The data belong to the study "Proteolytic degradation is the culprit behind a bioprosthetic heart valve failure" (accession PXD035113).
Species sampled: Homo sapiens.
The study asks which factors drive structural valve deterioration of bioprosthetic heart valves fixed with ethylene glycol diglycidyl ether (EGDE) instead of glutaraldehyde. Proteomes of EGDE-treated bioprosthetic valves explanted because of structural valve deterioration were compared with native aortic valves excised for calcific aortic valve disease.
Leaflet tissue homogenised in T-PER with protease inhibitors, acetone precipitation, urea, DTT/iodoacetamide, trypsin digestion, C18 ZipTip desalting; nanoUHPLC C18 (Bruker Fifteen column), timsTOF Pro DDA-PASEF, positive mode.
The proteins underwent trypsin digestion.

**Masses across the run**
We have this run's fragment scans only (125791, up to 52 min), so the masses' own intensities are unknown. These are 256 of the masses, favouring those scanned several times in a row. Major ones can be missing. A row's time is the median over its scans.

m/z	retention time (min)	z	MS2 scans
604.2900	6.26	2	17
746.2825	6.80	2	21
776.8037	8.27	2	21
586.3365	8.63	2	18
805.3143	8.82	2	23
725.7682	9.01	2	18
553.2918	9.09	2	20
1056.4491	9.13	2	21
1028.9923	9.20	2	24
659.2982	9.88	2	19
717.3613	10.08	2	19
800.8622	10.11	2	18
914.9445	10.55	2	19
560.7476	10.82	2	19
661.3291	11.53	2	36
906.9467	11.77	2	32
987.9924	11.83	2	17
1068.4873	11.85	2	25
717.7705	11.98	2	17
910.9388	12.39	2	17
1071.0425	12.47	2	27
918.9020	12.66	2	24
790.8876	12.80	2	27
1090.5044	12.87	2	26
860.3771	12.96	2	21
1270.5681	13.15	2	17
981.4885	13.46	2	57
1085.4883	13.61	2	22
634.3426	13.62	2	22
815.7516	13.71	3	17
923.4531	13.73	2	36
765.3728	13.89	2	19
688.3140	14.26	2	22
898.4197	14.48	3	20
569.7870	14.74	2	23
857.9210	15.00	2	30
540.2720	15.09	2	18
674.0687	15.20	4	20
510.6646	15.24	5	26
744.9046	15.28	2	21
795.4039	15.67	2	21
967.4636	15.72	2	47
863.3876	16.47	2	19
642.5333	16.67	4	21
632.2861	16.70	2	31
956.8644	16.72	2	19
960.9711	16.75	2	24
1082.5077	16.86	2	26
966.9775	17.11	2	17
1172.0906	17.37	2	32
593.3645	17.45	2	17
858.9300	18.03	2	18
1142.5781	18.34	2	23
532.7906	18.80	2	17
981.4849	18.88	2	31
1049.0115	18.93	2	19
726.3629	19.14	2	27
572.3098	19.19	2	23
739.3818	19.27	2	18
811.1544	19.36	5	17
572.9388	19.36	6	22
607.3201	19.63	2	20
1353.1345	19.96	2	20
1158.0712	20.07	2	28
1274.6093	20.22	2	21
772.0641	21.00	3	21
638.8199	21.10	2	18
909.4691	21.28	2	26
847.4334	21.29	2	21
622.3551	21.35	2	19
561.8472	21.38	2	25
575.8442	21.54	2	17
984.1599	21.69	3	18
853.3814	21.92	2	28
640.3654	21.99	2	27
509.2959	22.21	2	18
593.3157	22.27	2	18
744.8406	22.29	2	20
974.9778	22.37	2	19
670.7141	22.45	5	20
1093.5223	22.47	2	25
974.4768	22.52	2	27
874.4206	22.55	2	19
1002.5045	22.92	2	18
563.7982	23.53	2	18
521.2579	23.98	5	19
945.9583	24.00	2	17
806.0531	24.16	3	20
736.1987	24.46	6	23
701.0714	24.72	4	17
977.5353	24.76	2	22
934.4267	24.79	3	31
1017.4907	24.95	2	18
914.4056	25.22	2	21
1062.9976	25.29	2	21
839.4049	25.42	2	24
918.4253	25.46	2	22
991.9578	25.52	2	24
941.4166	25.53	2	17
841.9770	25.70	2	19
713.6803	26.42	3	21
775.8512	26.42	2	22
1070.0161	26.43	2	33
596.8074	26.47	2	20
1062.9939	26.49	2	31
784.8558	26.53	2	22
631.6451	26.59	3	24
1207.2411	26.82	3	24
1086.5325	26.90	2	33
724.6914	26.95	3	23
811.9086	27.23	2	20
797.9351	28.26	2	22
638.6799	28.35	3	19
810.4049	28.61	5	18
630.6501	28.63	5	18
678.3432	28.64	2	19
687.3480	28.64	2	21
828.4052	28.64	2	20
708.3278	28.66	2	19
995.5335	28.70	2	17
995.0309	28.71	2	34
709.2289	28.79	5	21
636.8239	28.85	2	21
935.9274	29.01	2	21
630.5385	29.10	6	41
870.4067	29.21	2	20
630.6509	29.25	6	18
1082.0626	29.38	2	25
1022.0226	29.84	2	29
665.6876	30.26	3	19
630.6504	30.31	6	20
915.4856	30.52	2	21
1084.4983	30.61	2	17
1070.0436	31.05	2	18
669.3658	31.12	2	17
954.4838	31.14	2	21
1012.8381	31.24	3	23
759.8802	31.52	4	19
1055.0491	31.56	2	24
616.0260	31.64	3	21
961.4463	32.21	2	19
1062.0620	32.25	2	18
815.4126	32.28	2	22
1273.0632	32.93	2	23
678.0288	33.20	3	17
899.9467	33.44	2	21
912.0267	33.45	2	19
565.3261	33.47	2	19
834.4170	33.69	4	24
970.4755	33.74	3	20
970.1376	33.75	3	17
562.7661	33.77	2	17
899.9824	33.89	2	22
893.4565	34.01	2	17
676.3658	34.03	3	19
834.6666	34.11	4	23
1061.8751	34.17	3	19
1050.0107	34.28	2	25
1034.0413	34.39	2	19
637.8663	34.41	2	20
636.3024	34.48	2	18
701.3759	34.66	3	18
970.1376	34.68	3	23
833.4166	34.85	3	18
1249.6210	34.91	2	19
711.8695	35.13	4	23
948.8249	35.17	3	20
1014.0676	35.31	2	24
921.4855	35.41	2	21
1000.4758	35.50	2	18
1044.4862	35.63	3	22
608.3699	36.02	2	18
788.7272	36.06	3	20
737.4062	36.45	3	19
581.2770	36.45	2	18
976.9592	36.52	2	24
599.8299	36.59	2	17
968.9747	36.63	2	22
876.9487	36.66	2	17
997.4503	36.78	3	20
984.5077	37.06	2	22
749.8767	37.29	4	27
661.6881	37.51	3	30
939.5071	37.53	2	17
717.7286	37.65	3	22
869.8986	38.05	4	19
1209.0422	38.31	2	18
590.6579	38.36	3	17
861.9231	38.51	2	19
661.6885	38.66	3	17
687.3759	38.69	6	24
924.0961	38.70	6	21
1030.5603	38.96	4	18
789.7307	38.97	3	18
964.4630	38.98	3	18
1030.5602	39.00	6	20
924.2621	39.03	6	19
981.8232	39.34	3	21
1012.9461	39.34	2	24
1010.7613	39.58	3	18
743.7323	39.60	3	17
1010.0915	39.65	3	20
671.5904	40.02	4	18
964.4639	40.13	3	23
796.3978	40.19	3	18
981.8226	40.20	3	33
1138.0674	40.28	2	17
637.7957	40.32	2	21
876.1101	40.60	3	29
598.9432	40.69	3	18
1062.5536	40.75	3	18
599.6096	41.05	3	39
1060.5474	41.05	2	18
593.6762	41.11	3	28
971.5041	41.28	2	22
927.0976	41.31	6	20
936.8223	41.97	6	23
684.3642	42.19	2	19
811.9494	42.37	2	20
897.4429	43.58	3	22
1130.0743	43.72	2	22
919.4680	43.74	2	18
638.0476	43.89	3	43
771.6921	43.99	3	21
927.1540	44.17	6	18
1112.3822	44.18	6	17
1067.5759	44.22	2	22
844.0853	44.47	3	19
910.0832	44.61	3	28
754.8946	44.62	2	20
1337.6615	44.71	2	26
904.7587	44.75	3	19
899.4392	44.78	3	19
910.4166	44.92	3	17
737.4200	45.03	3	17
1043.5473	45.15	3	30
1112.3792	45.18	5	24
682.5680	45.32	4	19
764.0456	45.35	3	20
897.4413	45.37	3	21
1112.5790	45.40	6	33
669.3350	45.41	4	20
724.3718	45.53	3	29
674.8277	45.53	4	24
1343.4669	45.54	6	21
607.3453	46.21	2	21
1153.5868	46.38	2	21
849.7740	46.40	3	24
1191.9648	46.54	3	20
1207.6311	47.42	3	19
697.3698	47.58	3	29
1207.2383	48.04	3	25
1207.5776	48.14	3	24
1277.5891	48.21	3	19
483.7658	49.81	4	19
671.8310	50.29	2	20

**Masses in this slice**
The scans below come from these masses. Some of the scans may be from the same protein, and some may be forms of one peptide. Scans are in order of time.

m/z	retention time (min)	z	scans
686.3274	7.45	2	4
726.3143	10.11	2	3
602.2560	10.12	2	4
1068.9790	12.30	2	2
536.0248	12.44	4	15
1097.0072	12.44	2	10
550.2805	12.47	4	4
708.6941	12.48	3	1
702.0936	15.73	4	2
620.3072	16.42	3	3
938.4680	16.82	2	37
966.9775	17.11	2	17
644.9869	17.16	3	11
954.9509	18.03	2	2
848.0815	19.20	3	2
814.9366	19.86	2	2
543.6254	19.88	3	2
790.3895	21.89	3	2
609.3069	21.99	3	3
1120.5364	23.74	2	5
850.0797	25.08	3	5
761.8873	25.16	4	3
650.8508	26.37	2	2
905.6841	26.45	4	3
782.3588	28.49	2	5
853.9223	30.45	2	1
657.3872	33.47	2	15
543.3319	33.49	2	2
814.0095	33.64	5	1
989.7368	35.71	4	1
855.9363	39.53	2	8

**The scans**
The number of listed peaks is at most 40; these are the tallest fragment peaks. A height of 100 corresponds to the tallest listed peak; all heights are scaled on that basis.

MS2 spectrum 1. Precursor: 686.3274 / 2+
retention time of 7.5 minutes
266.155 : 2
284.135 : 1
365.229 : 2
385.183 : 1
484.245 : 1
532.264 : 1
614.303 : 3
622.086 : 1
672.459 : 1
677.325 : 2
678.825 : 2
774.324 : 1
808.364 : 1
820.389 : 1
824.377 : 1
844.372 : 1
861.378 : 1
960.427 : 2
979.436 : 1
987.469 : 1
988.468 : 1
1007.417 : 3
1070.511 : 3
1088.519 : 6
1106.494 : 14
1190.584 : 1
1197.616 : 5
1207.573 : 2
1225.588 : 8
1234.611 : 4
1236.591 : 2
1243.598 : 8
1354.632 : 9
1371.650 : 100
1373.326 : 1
Top candidate: HKVYAC[Carbamidomethyl]EVTHQ - very strong, 99%
Source protein: Immunoglobulin kappa light chain (P0DOX7) (or a close relative)
Fragment matches:
* 284.135 = y2
* 365.229 = b3
* 385.183 = y3
* 484.245 = y4
* 677.325 = prec-H2O^2+
* 844.372 = y7
* 987.469 = b8
* 988.468 = b8 13C
* 1007.417 = y8
* 1070.511 = b9-H2O
* 1088.519 = b9
* 1106.494 = y9
* 1207.573 = b10-H2O
* 1225.588 = b10
* 1371.650 = prec

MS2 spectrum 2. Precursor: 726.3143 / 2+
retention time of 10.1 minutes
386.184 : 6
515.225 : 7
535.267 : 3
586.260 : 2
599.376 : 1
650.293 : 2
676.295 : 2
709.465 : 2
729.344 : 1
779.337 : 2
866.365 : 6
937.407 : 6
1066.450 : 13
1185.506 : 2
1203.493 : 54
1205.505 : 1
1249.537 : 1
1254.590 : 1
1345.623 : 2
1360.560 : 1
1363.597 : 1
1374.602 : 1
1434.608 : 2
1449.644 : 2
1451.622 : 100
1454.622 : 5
Top candidate: TFHEASEDC[Carbamidomethyl]ISR - very strong, 99%
Source protein: Tetranectin (CLEC3B, P05452)
Fragment matches:
* 386.184 = b3
* 515.225 = b4
* 535.267 = y4
* 586.260 = b5
* 650.293 = y5
* 779.337 = y6
* 866.365 = y7
* 937.407 = y8
* 1066.450 = y9
* 1185.506 = y10-H2O
* 1451.622 = prec

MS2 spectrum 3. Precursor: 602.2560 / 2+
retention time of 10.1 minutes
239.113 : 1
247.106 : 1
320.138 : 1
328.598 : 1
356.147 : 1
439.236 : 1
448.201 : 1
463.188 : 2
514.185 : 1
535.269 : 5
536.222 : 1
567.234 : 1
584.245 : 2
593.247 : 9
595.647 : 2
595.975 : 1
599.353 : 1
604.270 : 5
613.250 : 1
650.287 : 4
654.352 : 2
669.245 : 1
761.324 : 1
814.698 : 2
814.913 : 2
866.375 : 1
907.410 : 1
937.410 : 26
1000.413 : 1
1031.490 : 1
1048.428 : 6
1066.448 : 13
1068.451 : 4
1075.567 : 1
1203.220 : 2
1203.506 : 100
Compared with scan 2, this peptide measures about 248.12 Da lighter. Recurring here: that scan's y4, y5, y7, y8 and y9.
Top candidate: HEASEDC[Carbamidomethyl]ISR - very strong, 99%
Source protein: Tetranectin (CLEC3B, P05452)
Fragment matches:
* 239.113 = a2
* 320.138 = b3-H2O
* 535.269 = y4
* 593.247 = prec-H2O^2+
* 650.287 = y5
* 669.245 = b6
* 761.324 = y6-H2O
* 866.375 = y7
* 937.410 = y8
* 1048.428 = y9-H2O
* 1066.448 = y9
* 1203.506 = prec

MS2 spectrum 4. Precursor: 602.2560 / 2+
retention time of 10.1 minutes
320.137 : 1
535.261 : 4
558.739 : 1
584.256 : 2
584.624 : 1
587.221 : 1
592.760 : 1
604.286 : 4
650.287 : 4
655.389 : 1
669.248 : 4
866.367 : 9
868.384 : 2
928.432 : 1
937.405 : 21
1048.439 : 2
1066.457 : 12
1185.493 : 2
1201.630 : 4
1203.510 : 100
The same precursor as scan 3 and at about the same time. Recurring here: scan 3's b6, y4, y5, y7, y8 and y9.
Top candidate: HEASEDC[Carbamidomethyl]ISR - very strong, 99%
Source protein: Tetranectin (CLEC3B, P05452)
Fragment matches:
* 320.137 = b3-H2O
* 535.261 = y4
* 650.287 = y5
* 669.248 = b6
* 866.367 = y7
* 937.405 = y8
* 1048.439 = y9-H2O
* 1066.457 = y9
* 1203.510 = prec

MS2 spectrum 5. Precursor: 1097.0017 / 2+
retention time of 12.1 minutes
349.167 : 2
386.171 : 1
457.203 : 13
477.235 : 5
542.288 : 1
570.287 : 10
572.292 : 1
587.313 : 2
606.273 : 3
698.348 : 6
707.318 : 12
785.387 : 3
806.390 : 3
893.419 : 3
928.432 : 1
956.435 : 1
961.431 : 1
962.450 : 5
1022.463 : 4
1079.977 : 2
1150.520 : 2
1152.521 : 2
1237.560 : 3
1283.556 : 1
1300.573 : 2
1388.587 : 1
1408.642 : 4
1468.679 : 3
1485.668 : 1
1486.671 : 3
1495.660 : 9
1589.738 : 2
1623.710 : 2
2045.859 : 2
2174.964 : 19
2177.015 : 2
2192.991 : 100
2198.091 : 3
Top candidate: [Carbamidomethyl]-VDNALQSGNSQESVTEQDSK - moderate, 70% or VD[Carbamidomethyl]NALQSGNSQESVTEQDSK - very weak, 5% or another sequence or form - very weak, 25%
Source protein: Immunoglobulin kappa light chain (P0DOX7) (or a close relative), if the peptide is right
Fragment matches, assuming the first:
* 349.167 = y3
* 386.171 = b3
* 457.203 = b4
* 477.235 = y4
* 570.287 = b5
* 606.273 = y5
* 698.348 = b6
* 707.318 = y6
* 785.387 = b7
* 806.390 = y7
* 893.419 = y8
* 956.435 = b9
* 961.431 = y18^2+
* 1022.463 = y9
* 1150.520 = y10
* 1237.560 = y11
* 1283.556 = b12-NH3
* 1300.573 = b12
* 1408.642 = y13
* 1468.679 = b14-H2O
* 1486.671 = b14
* 1495.660 = y14
* 1623.710 = y15
* 2192.991 = prec

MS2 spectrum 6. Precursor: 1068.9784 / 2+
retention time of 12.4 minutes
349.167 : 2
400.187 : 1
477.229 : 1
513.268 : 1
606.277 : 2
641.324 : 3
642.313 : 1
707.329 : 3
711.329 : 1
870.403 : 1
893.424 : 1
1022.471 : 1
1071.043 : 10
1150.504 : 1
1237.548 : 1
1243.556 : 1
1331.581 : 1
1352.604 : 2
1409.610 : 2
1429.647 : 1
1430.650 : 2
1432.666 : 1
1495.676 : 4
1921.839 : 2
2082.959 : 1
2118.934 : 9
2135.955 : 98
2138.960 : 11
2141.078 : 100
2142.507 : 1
Top candidate: VDNALQSGN[Deamidated]SQESVTEQDSK - moderate, 80% or VDNALQ[Deamidated]SGNSQESVTEQDSK - very weak, 5% or another sequence or form - very weak, 15%
Source protein: Immunoglobulin kappa light chain (P0DOX7) (or a close relative)
Fragment matches, assuming the first:
* 349.167 = y3
* 400.187 = b4
* 477.229 = y4
* 513.268 = b5
* 606.277 = y5
* 641.324 = b6
* 707.329 = y6
* 711.329 = b7-NH3
* 893.424 = y8
* 1022.471 = y9
* 1150.504 = y10
* 1237.548 = y11
* 1331.581 = b13
* 1352.604 = y12
* 1409.610 = y13
* 1430.650 = b14

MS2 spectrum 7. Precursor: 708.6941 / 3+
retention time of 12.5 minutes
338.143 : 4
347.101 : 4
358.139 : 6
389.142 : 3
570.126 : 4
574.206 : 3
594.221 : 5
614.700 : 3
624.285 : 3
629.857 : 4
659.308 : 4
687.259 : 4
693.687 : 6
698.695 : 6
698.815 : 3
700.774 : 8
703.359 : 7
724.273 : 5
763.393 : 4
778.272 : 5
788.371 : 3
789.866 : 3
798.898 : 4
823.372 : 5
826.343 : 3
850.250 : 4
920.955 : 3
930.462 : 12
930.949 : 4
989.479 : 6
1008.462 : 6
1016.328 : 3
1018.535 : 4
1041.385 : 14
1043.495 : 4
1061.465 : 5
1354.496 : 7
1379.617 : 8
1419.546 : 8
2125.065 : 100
Top candidate: not identified

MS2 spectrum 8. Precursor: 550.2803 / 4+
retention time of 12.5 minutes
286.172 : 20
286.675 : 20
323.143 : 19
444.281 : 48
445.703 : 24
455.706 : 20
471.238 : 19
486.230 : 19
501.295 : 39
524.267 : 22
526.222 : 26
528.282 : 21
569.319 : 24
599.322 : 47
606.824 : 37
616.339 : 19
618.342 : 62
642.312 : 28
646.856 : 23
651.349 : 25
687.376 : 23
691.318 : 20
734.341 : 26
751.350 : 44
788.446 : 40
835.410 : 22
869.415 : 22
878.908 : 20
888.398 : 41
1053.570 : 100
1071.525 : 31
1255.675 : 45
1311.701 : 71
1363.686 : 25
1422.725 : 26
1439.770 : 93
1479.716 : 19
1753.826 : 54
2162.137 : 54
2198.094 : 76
Top candidate: HKVYAC[Carbamidomethyl]EVTH[Carbamidomethyl]QGLSSPVTK - very weak, 30% or another sequence or form - moderate, 70%
Source protein: Immunoglobulin kappa light chain (P0DOX7) (or a close relative), if the peptide is right
Fragment matches:
* 444.281 = y4
* 528.282 = b4
* 599.322 = b5
* 618.342 = y6
* 646.856 = y12-H2O^2+
* 734.341 = b12^2+
* 788.446 = y8
* 888.398 = b7
* 1422.725 = y13-NH3
* 2198.094 = prec

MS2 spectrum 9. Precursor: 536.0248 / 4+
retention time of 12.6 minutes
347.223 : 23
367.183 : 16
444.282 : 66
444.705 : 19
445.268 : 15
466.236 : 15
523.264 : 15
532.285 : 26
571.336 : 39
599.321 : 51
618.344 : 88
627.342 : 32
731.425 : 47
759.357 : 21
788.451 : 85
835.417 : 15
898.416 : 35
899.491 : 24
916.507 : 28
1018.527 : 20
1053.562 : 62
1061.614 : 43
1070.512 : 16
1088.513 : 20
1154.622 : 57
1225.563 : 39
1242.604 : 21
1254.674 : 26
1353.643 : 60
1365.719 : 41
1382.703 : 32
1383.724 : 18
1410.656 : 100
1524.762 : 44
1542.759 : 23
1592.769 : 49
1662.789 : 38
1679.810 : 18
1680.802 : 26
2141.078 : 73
Relative to scan 1, this peptide measures about 769.43 Da heavier. Recurring here: that scan's b9 and b10. Moved by the same mass: that scan's y2 to 1053.562 (y10 here), y3 to 1154.622 (y11 here).
Top candidate: HKVYAC[Carbamidomethyl]EVTHQGLSSPVTK - very strong, 99%
Source protein: Immunoglobulin kappa light chain (P0DOX7) (or a close relative)
Fragment matches:
* 347.223 = y3
* 444.282 = y4
* 444.705 = b7^2+
* 466.236 = int VTHQ
* 571.336 = a5
* 599.321 = b5
* 618.344 = y6
* 627.342 = y12^2+
* 731.425 = y7
* 759.357 = b6
* 788.451 = y8
* 899.491 = y9-NH3
* 916.507 = y9
* 1053.562 = y10
* 1070.512 = b9-H2O
* 1088.513 = b9
* 1154.622 = y11
* 1225.563 = b10
* 1353.643 = b11
* 1365.719 = y13-NH3
* 1382.703 = y13
* 1410.656 = b12
* 1524.762 = y14-H2O
* 1542.759 = y14
* 1592.769 = b14-H2O
* 1679.810 = b15-H2O
* 1680.802 = b15-NH3
* 2141.078 = prec

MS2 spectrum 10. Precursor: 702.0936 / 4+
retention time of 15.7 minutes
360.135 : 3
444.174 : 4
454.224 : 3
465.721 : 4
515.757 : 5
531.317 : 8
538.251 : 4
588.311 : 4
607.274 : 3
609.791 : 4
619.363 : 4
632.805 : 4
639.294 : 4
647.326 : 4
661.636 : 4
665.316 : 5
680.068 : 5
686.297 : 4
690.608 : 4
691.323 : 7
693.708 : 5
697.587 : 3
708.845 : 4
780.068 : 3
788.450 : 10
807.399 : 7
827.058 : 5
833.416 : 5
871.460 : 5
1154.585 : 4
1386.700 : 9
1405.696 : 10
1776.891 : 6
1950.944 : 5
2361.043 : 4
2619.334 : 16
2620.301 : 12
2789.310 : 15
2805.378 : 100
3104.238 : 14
Top candidate: ADYEKHK[Carboxymethyl]VYAC[Carbamidomethyl]EVTHQGLSSPVTK - very weak, 35% or another sequence or form - moderate, 65%
Source protein: Immunoglobulin kappa light chain (P0DOX7) (or a close relative), if the peptide is right
Fragment matches:
* 465.721 = b7^2+
* 531.317 = y5
* 607.274 = b5
* 697.587 = prec-H2O^4+
* 788.450 = y8
* 807.399 = y15^2+
* 1776.891 = y16
* 2619.334 = y22
* 2805.378 = prec

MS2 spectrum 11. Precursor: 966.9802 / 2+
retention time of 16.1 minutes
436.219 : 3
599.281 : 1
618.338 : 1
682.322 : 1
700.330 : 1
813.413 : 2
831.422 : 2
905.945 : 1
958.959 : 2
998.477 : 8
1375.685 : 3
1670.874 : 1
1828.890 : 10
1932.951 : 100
Top candidate: [Carbamidomethyl]-VYAC[Carbamidomethyl]EVTHQGLSSPVTK - very weak, 25% or VYAC[Carbamidomethyl]EVTH[Carbamidomethyl]QGLSSPVTK - very weak, 5% or another sequence or form - moderate, 70%
Source protein: Immunoglobulin kappa light chain (P0DOX7) (or a close relative), if the peptide is right
Fragment matches, assuming the first:
* 618.338 = y6
* 1932.951 = prec

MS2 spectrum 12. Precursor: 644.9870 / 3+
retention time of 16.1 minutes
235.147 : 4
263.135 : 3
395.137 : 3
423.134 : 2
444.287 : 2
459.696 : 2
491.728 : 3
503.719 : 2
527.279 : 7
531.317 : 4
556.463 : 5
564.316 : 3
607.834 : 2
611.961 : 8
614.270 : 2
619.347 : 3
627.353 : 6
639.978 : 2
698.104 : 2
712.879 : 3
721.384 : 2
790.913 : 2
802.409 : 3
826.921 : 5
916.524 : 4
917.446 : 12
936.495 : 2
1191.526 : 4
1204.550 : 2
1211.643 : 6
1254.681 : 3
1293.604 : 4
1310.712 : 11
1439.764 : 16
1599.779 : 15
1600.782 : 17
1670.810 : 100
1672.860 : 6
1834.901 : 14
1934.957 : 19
Top candidate: VYAC[Carbamidomethyl]EVTH[Carbamidomethyl]QGLSSPVTK - moderate, 75% or another sequence or form - very weak, 25%
Source protein: Immunoglobulin kappa light chain (P0DOX7) (or a close relative), if the peptide is right
Fragment matches:
* 235.147 = a2
* 263.135 = b2
* 395.137 = int YAC[Carbamidomethyl]
* 444.287 = y4
* 531.317 = y5
* 826.921 = y15-H2O^2+
* 916.524 = y9
* 917.446 = y16^2+
* 1211.643 = y11
* 1310.712 = y12
* 1439.764 = y13
* 1599.779 = y14
* 1600.782 = y14 13C
* 1670.810 = y15

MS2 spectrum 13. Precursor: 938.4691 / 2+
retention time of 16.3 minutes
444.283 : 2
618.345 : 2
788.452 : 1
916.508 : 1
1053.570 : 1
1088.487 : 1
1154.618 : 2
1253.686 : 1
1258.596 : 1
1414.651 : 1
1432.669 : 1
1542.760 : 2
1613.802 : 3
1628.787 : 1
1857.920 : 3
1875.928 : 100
Against scan 9, the neutral mass is about 265.15 Da lighter. Recurring here: scan 9's y4, y6, y8, y9, y10, y11 and y14. Moved by the same mass: that scan's b11 to 1088.487 (b9 here).
Top candidate: VYAC[Carbamidomethyl]EVTHQGLSSPVTK - very strong, 99%
Source protein: Immunoglobulin kappa light chain (P0DOX7) (or a close relative)
Fragment matches:
* 444.283 = y4
* 618.345 = y6
* 788.452 = y8
* 916.508 = y9
* 1053.570 = y10
* 1088.487 = b9
* 1154.618 = y11
* 1253.686 = y12
* 1258.596 = b11
* 1414.651 = b13-H2O
* 1432.669 = b13
* 1542.760 = y14
* 1613.802 = y15
* 1628.787 = b15
* 1875.928 = prec

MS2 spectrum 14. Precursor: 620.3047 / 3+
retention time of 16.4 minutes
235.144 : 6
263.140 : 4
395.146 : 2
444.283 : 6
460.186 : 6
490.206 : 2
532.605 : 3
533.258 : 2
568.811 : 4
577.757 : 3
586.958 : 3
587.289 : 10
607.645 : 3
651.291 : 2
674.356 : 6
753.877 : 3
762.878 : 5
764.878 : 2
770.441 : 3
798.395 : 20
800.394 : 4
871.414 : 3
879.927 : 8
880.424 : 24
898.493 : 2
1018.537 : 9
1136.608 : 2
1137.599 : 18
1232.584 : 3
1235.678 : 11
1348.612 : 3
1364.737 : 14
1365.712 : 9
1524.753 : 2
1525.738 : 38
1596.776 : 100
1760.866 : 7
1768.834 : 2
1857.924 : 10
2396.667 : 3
Top candidate: VYAC[Carbamidomethyl]EVTHQ[Ammonia-loss]GLSSPVTK - very weak, 35% or another sequence or form - moderate, 65%
Source protein: Immunoglobulin kappa light chain (P0DOX7) (or a close relative), if the peptide is right
Fragment matches:
* 235.144 = a2
* 263.140 = b2
* 444.283 = y4
* 460.186 = int AC[Carbamidomethyl]EV
* 587.289 = y16^3+
* 674.356 = y13-H2O^2+
* 770.441 = y8-H2O
* 871.414 = y16-H2O^2+
* 880.424 = y16^2+
* 1018.537 = y10-H2O
* 1137.599 = y11
* 1365.712 = y13
* 1525.738 = y14
* 1596.776 = y15

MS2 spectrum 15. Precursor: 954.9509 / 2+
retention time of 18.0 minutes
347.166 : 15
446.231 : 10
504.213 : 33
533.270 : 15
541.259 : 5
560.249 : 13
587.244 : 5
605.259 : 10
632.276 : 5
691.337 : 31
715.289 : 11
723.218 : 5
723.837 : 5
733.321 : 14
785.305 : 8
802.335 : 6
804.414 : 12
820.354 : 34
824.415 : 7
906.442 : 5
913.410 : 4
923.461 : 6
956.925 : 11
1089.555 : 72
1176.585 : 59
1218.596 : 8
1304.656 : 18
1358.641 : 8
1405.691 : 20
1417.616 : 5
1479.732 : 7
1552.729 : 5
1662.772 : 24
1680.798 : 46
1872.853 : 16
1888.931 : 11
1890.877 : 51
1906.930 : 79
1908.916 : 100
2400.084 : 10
Top candidate: DIQM[Oxidation]TQSPSTLSASVGDR - very strong, 99%
Source protein: Immunoglobulin kappa light chain (P0DOX7) (or a close relative)
Fragment matches:
* 347.166 = y3
* 446.231 = y4
* 504.213 = b4
* 533.270 = y5
* 541.259 = b5-CH4SO
* 587.244 = b5-H2O
* 605.259 = b5
* 691.337 = y7
* 733.321 = b6
* 802.335 = b7-H2O
* 804.414 = y8
* 820.354 = b7
* 1089.555 = y11
* 1176.585 = y12
* 1304.656 = y13
* 1358.641 = b13-H2O
* 1405.691 = y14
* 1552.729 = y15
* 1662.772 = y16-H2O
* 1680.798 = y16

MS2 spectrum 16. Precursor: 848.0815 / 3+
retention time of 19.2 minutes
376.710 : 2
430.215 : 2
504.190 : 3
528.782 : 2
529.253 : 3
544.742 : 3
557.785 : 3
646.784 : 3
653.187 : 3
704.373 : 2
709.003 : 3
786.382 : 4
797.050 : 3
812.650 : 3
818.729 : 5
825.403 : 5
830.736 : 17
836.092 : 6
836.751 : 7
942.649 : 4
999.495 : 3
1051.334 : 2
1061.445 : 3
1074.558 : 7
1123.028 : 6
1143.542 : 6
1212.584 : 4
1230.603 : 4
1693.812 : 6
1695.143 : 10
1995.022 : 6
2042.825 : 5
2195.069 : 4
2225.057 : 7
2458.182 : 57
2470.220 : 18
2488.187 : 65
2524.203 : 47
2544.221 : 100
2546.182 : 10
Top candidate: unidentified

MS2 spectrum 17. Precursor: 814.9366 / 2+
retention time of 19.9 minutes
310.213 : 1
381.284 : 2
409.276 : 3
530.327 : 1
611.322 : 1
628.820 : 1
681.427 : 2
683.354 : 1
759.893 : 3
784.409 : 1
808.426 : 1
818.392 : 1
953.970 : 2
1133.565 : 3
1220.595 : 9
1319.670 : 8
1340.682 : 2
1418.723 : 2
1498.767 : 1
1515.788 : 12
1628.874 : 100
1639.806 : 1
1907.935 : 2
Top candidate: IPVVSGKEC[Carbamidomethyl]EEIIR - very strong, 99%
Source protein: Fibrinogen beta chain (FGB, P02675)
Fragment matches:
* 310.213 = b3
* 381.284 = a4
* 409.276 = b4
* 530.327 = y4
* 681.427 = b7
* 1133.565 = y9
* 1220.595 = y10
* 1319.670 = y11
* 1418.723 = y12
* 1498.767 = y13-NH3
* 1515.788 = y13
* 1628.874 = prec

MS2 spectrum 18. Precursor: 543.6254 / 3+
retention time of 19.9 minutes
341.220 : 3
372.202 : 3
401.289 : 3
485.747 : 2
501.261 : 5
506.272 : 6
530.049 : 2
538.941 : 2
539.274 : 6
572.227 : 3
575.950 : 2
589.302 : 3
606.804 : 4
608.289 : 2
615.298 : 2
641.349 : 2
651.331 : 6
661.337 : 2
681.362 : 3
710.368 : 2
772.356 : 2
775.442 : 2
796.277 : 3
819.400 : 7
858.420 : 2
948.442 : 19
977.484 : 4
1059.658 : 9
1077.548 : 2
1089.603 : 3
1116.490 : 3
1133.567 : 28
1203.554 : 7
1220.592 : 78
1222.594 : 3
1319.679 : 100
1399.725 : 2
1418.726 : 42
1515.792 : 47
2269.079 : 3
The same neutral mass as scan 17, in a different charge state and at about the same time. Shared peaks include scan 17's y9, y10, y11, y12 and y13.
Top candidate: IPVVSGKEC[Carbamidomethyl]EEIIR - very strong, 99%
Source protein: Fibrinogen beta chain (FGB, P02675)
Fragment matches:
* 341.220 = b7^2+
* 401.289 = y3
* 485.747 = b9^2+
* 641.349 = y5-H2O
* 651.331 = y11-H2O^2+
* 819.400 = y6
* 948.442 = y7
* 1133.567 = y9
* 1203.554 = y10-NH3
* 1220.592 = y10
* 1319.679 = y11
* 1418.726 = y12
* 1515.792 = y13

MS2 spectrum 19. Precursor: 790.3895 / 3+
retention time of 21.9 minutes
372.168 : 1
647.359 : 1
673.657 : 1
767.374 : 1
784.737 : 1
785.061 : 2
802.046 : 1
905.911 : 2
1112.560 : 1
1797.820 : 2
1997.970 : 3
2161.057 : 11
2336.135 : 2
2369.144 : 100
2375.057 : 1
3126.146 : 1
Top candidate: AHYGGFTVQNEANKYQISVN[Deamidated]K - very weak, 15% or AHYGGFTVQN[Deamidated]EANKYQISVNK - very weak, 15% or AHYGGFTVQNEAN[Deamidated]KYQISVNK - very weak, 15% or AHYGGFTVQ[Deamidated]NEANKYQISVNK - very weak, 5% or another sequence or form - weak, 50%
Source protein: Fibrinogen beta chain (FGB, P02675), if the peptide is right
Fragment matches, assuming the first:
* 372.168 = b3
* 1997.970 = y18
* 2161.057 = y19
* 2369.144 = prec

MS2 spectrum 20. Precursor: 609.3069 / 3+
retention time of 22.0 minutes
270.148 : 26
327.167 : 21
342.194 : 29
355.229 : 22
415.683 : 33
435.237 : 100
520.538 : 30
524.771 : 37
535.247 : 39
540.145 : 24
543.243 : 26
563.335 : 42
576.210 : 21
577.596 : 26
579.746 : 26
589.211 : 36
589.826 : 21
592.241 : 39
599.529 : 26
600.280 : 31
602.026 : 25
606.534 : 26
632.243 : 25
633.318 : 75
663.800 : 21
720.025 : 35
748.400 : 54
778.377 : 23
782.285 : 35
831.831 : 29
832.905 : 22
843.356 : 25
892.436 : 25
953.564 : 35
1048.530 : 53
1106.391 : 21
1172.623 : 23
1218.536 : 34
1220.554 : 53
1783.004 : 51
Top candidate: EMYLIQPDSSVKPYR - weak, 50% or another sequence or form - weak, 50%
Source protein: Fibrinogen beta chain (FGB, P02675), if the peptide is right
Fragment matches:
* 435.237 = y3
* 524.771 = y9^2+
* 563.335 = y4
* 778.377 = b6
* 1048.530 = y9

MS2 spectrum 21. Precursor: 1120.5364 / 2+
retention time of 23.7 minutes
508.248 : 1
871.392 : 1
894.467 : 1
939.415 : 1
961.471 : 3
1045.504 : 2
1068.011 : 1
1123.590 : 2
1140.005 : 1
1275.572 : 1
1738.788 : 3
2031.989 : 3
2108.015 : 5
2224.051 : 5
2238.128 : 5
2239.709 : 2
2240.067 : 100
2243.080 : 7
Top candidate: AHYGGFTVQNEANKYQISVN - weak, 60% or another sequence or form - weak, 40%
Source protein: Fibrinogen beta chain (FGB, P02675), if the peptide is right
Fragment matches:
* 961.471 = b9
* 1045.504 = b19-H2O^2+
* 1275.572 = b12
* 2031.989 = y18
* 2108.015 = b19
* 2240.067 = prec

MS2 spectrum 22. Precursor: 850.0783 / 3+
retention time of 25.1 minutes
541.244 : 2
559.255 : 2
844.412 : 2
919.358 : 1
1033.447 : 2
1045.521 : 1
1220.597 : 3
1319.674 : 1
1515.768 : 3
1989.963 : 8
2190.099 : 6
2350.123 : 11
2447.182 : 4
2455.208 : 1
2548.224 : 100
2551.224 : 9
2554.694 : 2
Top candidate: TPC[Carbamidomethyl]TVSC[Carbamidomethyl]NIPVVSGKEC[Carbamidomethyl]EEIIR - strong, 90%
Source protein: Fibrinogen beta chain (FGB, P02675)
Fragment matches:
* 541.244 = b5-H2O
* 559.255 = b5
* 844.412 = prec-NH3^3+
* 1033.447 = b9
* 1220.597 = y10
* 1319.674 = y11
* 1989.963 = y17
* 2190.099 = y19
* 2350.123 = y20
* 2447.182 = y21
* 2548.224 = prec

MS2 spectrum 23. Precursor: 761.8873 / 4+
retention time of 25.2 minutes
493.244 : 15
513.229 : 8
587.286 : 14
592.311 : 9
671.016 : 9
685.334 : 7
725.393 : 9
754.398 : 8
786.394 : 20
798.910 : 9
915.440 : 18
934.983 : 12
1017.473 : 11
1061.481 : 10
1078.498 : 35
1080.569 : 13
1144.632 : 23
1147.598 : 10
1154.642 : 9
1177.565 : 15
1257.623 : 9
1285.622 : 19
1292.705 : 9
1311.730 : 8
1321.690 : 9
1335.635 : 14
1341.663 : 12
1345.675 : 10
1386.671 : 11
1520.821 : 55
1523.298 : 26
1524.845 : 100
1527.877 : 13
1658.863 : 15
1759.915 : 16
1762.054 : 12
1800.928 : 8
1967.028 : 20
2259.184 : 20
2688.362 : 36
Top candidate: GADINAP[Oxidation]DKHHITPLLSAVYEGHVSC[Carbamidomethyl]VK - very weak, 30% or another sequence or form - moderate, 70%
Source protein: Myotrophin (MTPN, P58546), if the peptide is right
Fragment matches:
* 493.244 = y4
* 592.311 = y5
* 685.334 = b13-NH3^2+
* 786.394 = y7
* 798.910 = b15^2+
* 915.440 = y8
* 1017.473 = b10-H2O
* 1061.481 = y9-NH3
* 1078.498 = y9
* 1177.565 = y10
* 1285.622 = b12
* 1335.635 = y12
* 1386.671 = b13
* 1658.863 = y15
* 1759.915 = y16
* 1967.028 = b19
* 2688.362 = y24

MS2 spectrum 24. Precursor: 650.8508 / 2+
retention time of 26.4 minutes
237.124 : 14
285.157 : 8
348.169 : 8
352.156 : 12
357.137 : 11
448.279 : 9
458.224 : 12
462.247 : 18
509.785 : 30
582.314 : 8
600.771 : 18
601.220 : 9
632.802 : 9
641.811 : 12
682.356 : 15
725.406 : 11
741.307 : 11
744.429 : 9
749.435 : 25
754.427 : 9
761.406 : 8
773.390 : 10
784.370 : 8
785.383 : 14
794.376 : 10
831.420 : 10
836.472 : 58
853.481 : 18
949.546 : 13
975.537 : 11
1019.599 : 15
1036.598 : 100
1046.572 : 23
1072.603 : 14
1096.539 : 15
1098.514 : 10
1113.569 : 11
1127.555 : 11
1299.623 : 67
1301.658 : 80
Top candidate: TYSLSSTLTLSK - strong, 85% or another sequence or form - very weak, 15%
Source protein: Immunoglobulin kappa light chain (P0DOX7) (or a close relative)
Fragment matches:
* 237.124 = a2
* 352.156 = b3
* 448.279 = y4
* 509.785 = y10-H2O^2+
* 749.435 = y7
* 836.472 = y8
* 949.546 = y9
* 1036.598 = y10

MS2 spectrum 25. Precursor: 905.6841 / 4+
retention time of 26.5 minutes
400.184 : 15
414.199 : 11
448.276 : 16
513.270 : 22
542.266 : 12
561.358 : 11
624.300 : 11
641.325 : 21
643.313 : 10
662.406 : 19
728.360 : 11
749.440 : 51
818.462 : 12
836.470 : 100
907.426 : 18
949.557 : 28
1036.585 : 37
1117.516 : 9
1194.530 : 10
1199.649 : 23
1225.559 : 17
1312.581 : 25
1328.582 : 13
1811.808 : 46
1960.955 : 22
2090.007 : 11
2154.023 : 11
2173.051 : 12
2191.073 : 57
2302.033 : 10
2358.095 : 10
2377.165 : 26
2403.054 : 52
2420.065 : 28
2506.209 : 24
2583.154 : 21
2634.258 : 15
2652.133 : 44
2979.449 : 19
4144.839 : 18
Against scan 24, this peptide measures about 2319.02 Da heavier. The peaks in common include scan 24's y4, y7, y8, y9 and y10.
Top candidate: VDNALQSGNSQESVTEQDSKDSTYSLSSTLTLSK - very strong, 99%
Source protein: Immunoglobulin kappa light chain (P0DOX7) (or a close relative)
Fragment matches:
* 400.184 = b4
* 414.199 = int DNAL
* 448.276 = y4
* 513.270 = b5
* 561.358 = y5
* 624.300 = b6-NH3
* 641.325 = b6
* 662.406 = y6
* 728.360 = b7
* 749.440 = y7
* 818.462 = y8-H2O
* 836.470 = y8
* 949.557 = y9
* 1036.585 = y10
* 1199.649 = y11
* 1225.559 = b12-H2O
* 1312.581 = b13-H2O
* 1960.955 = y18
* 2090.007 = y19
* 2173.051 = y20-H2O
* 2191.073 = y20
* 2302.033 = b22-H2O
* 2377.165 = y22
* 2403.054 = b23-H2O
* 2506.209 = y23
* 2634.258 = y24

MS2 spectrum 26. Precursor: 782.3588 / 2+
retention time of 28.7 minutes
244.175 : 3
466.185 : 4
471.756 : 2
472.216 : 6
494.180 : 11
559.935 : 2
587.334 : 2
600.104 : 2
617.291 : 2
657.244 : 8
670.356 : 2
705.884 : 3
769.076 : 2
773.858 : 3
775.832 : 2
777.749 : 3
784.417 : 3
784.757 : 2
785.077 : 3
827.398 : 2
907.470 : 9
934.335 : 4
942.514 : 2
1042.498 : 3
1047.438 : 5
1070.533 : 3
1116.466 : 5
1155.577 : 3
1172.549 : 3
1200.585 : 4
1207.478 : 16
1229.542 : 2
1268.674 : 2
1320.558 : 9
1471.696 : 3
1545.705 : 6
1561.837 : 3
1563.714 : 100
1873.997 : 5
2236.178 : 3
Top candidate: none found

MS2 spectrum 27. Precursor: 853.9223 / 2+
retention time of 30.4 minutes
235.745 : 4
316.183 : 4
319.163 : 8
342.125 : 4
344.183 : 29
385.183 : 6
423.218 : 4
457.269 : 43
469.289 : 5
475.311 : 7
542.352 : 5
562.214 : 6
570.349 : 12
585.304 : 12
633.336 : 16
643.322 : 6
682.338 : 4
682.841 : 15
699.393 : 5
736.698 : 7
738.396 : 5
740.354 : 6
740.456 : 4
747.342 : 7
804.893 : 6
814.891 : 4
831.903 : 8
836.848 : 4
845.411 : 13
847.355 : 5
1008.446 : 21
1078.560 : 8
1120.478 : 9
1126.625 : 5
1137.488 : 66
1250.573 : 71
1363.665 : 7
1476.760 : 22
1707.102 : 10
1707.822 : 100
Top candidate: TELLIEMEDWKGDK - very strong, 99%
Source protein: Fibrinogen beta chain (FGB, P02675)
Fragment matches:
* 316.183 = a3
* 319.163 = y3
* 344.183 = b3
* 457.269 = b4
* 542.352 = a5
* 570.349 = b5
* 633.336 = y5
* 682.338 = y11^2+
* 699.393 = b6
* 845.411 = prec-NH3^2+
* 1008.446 = y8
* 1120.478 = y9-NH3
* 1137.488 = y9
* 1250.573 = y10
* 1363.665 = y11
* 1476.760 = y12

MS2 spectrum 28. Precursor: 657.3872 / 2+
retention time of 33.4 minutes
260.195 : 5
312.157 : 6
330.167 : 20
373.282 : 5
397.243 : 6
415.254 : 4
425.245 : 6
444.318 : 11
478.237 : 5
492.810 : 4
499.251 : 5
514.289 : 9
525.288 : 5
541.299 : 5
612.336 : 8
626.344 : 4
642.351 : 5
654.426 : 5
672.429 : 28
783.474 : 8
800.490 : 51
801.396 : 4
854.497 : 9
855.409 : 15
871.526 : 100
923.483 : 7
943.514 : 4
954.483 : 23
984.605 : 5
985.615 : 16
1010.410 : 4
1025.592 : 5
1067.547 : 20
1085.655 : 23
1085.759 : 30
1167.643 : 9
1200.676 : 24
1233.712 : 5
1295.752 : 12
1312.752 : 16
Top candidate: LDTLAQEVALLK - very strong, 99%
Source protein: Tetranectin (CLEC3B, P05452)
Fragment matches:
* 260.195 = y2
* 312.157 = b3-H2O
* 330.167 = b3
* 373.282 = y3
* 425.245 = b4-H2O
* 444.318 = y4
* 492.810 = y9^2+
* 514.289 = b5
* 642.351 = b6
* 654.426 = y6-H2O
* 672.429 = y6
* 783.474 = y7-NH3
* 800.490 = y7
* 854.497 = y8-NH3
* 871.526 = y8
* 923.483 = b9-H2O
* 984.605 = y9
* 1085.655 = y10
* 1167.643 = b11
* 1200.676 = y11

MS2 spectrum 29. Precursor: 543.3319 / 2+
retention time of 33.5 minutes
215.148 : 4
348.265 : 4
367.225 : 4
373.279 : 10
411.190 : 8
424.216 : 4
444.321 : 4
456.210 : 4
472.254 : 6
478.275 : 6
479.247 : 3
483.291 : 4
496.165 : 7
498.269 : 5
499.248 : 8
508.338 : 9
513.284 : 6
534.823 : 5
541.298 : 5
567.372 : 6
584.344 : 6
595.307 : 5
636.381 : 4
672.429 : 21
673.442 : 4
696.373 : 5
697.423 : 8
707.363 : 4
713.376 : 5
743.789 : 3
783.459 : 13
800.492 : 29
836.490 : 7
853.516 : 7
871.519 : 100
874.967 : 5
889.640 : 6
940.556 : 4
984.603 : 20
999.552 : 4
Against scan 28, the neutral mass is about 228.11 Da lighter. The peaks in common include that scan's y3, y4, y6, y7, y8 and y9.
Top candidate: TLAQEVALLK - very strong, 99%
Source protein: Tetranectin (CLEC3B, P05452)
Fragment matches:
* 373.279 = y3
* 444.321 = y4
* 534.823 = prec-NH3^2+
* 672.429 = y6
* 713.376 = b7
* 783.459 = y7-NH3
* 800.492 = y7
* 853.516 = y8-H2O
* 871.519 = y8
* 984.603 = y9

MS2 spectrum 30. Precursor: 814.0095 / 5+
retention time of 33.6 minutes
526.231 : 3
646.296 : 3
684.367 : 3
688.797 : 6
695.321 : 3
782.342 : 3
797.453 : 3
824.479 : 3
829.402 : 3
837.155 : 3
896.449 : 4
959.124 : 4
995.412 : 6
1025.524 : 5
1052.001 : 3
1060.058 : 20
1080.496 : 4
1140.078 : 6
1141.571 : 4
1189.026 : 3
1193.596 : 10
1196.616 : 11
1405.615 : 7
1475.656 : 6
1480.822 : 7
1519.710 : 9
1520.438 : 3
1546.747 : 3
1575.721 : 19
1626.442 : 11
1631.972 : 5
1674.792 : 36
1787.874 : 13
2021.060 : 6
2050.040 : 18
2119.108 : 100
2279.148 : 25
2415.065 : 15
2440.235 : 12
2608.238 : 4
Top candidate: KAPDAGGC[Carbamidomethyl]LHADPDLGVLC[Carbamidomethyl]PT[Dehydrated]GC[Carbamidomethyl]QLQEALLQQERPIR - very weak, 35% or another sequence or form - moderate, 65%
Source protein: Fibrinogen beta chain (FGB, P02675), if the peptide is right
Fragment matches:
* 797.453 = y13^2+
* 1060.058 = y18^2+
* 1140.078 = y19^2+
* 1196.616 = y20^2+
* 1405.615 = b14
* 1480.822 = y12
* 1575.721 = b16
* 1674.792 = b17
* 1787.874 = b18
* 2119.108 = y18
* 2279.148 = y19

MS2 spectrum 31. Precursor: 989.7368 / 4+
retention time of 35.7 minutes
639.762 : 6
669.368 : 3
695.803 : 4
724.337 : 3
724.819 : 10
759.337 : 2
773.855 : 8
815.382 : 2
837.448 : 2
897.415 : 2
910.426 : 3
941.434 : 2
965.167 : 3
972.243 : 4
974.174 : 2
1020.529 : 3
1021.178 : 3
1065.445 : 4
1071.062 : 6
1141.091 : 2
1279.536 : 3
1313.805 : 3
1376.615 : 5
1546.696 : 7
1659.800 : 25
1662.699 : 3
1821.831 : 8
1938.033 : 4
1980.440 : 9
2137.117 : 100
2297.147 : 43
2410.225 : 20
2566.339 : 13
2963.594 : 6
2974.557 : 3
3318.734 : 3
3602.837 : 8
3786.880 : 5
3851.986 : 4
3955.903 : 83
Top candidate: APDAGGC[Carbamidomethyl]LHADPDLGVLC[Carbamidomethyl]PTGC[Carbamidomethyl]QLQEALLQQERPIR - weak, 60% or another sequence or form - weak, 40%
Source protein: Fibrinogen beta chain (FGB, P02675), if the peptide is right
Fragment matches:
* 695.803 = b14^2+
* 773.855 = b16^2+
* 910.426 = b18^2+
* 1020.529 = y17^2+
* 1065.445 = b11
* 1546.696 = b16
* 1659.800 = b17
* 2137.117 = y18
* 2297.147 = y19
* 2410.225 = y20
* 2566.339 = y22
* 3955.903 = prec

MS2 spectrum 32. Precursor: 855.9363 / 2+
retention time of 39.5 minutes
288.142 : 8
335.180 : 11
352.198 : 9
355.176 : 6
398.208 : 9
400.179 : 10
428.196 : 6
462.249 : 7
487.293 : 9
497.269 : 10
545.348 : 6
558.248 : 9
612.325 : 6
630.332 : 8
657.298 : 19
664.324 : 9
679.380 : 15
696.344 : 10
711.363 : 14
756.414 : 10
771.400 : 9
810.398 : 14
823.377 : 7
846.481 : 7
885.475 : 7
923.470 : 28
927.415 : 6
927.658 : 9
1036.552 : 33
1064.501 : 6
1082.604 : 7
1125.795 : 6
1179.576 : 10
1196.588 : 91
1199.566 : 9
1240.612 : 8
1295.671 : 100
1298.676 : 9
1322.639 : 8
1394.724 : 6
Top candidate: GTASVVC[Carbamidomethyl]LLNNFYPR - very strong, 99%
Source protein: Immunoglobulin kappa light chain (P0DOX7) (or a close relative)
Fragment matches:
* 398.208 = b5-H2O
* 462.249 = y7^2+
* 497.269 = b6-H2O
* 657.298 = b7-H2O
* 696.344 = y5
* 810.398 = y6
* 923.470 = y7
* 1036.552 = y8
* 1179.576 = y9-NH3
* 1196.588 = y9
* 1295.671 = y10
* 1394.724 = y11

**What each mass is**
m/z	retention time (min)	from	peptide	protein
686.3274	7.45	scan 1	HKVYAC[Carbamidomethyl]EVTHQ	Immunoglobulin kappa light chain (P0DOX7) (or a close relative)
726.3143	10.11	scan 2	TFHEASEDC[Carbamidomethyl]ISR	CLEC3B
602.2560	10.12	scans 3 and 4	HEASEDC[Carbamidomethyl]ISR	CLEC3B
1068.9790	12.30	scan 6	VDNALQSGN[Deamidated]SQESVTEQDSK (site uncertain)	Immunoglobulin kappa light chain (P0DOX7) (or a close relative)
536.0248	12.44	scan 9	HKVYAC[Carbamidomethyl]EVTHQGLSSPVTK	Immunoglobulin kappa light chain (P0DOX7) (or a close relative)
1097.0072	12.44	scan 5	[Carbamidomethyl]-VDNALQSGNSQESVTEQDSK (uncertain)	Immunoglobulin kappa light chain (P0DOX7) (or a close relative), if the peptide is right
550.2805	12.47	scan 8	HKVYAC[Carbamidomethyl]EVTH[Carbamidomethyl]QGLSSPVTK (only a guess)	Immunoglobulin kappa light chain (P0DOX7) (or a close relative), if the peptide is right
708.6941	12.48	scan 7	not assigned	-
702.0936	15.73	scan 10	ADYEKHK[Carboxymethyl]VYAC[Carbamidomethyl]EVTHQGLSSPVTK (only a guess)	Immunoglobulin kappa light chain (P0DOX7) (or a close relative), if the peptide is right
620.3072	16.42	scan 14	VYAC[Carbamidomethyl]EVTHQ[Ammonia-loss]GLSSPVTK (only a guess)	Immunoglobulin kappa light chain (P0DOX7) (or a close relative), if the peptide is right
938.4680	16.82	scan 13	VYAC[Carbamidomethyl]EVTHQGLSSPVTK	Immunoglobulin kappa light chain (P0DOX7) (or a close relative)
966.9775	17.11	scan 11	[Carbamidomethyl]-VYAC[Carbamidomethyl]EVTHQGLSSPVTK (only a guess)	Immunoglobulin kappa light chain (P0DOX7) (or a close relative), if the peptide is right
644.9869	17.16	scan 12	VYAC[Carbamidomethyl]EVTH[Carbamidomethyl]QGLSSPVTK (uncertain)	Immunoglobulin kappa light chain (P0DOX7) (or a close relative), if the peptide is right
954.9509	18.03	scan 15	DIQM[Oxidation]TQSPSTLSASVGDR	Immunoglobulin kappa light chain (P0DOX7) (or a close relative)
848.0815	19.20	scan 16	not assigned	-
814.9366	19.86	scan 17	IPVVSGKEC[Carbamidomethyl]EEIIR	FGB
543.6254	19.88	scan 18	IPVVSGKEC[Carbamidomethyl]EEIIR	FGB
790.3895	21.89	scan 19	AHYGGFTVQNEANKYQISVN[Deamidated]K (only a guess)	FGB, if the peptide is right
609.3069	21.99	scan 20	EMYLIQPDSSVKPYR (only a guess)	FGB, if the peptide is right
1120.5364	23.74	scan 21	AHYGGFTVQNEANKYQISVN (uncertain)	FGB, if the peptide is right
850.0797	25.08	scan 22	TPC[Carbamidomethyl]TVSC[Carbamidomethyl]NIPVVSGKEC[Carbamidomethyl]EEIIR	FGB
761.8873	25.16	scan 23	GADINAP[Oxidation]DKHHITPLLSAVYEGHVSC[Carbamidomethyl]VK (only a guess)	MTPN, if the peptide is right
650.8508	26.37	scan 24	TYSLSSTLTLSK	Immunoglobulin kappa light chain (P0DOX7) (or a close relative)
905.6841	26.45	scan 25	VDNALQSGNSQESVTEQDSKDSTYSLSSTLTLSK	Immunoglobulin kappa light chain (P0DOX7) (or a close relative)
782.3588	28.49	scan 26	not assigned	-
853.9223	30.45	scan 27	TELLIEMEDWKGDK	FGB
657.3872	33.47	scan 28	LDTLAQEVALLK	CLEC3B
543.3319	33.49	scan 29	TLAQEVALLK	CLEC3B
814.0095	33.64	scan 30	KAPDAGGC[Carbamidomethyl]LHADPDLGVLC[Carbamidomethyl]PT[Dehydrated]GC[Carbamidomethyl]QLQEALLQQERPIR (only a guess)	FGB, if the peptide is right
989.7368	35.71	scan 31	APDAGGC[Carbamidomethyl]LHADPDLGVLC[Carbamidomethyl]PTGC[Carbamidomethyl]QLQEALLQQERPIR (uncertain)	FGB, if the peptide is right
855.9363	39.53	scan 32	GTASVVC[Carbamidomethyl]LLNNFYPR	Immunoglobulin kappa light chain (P0DOX7) (or a close relative)

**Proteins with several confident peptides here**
- Scans 1, 6, 9, 13, 15, 24, 25 and 32: 8 peptides of Immunoglobulin kappa light chain (P0DOX7). These scans cover residues 1-18, 128-142, 150-183 and 189-207 of its 214 residues. Each could also come from a close relative. Scans 5, 8, 10, 11, 12 and 14 may belong here too.
- Scans 2, 3, 4, 28 and 29: 4 peptides of Tetranectin (CLEC3B, P05452). These scans cover residues 51-62 and 90-101 of its 202 residues.
- Scans 17, 18, 22 and 27: 3 peptides of Fibrinogen beta chain (FGB, P02675). These scans cover residues 225-246 and 338-351 of its 491 residues. Scans 19, 20, 21, 30 and 31 may belong here too.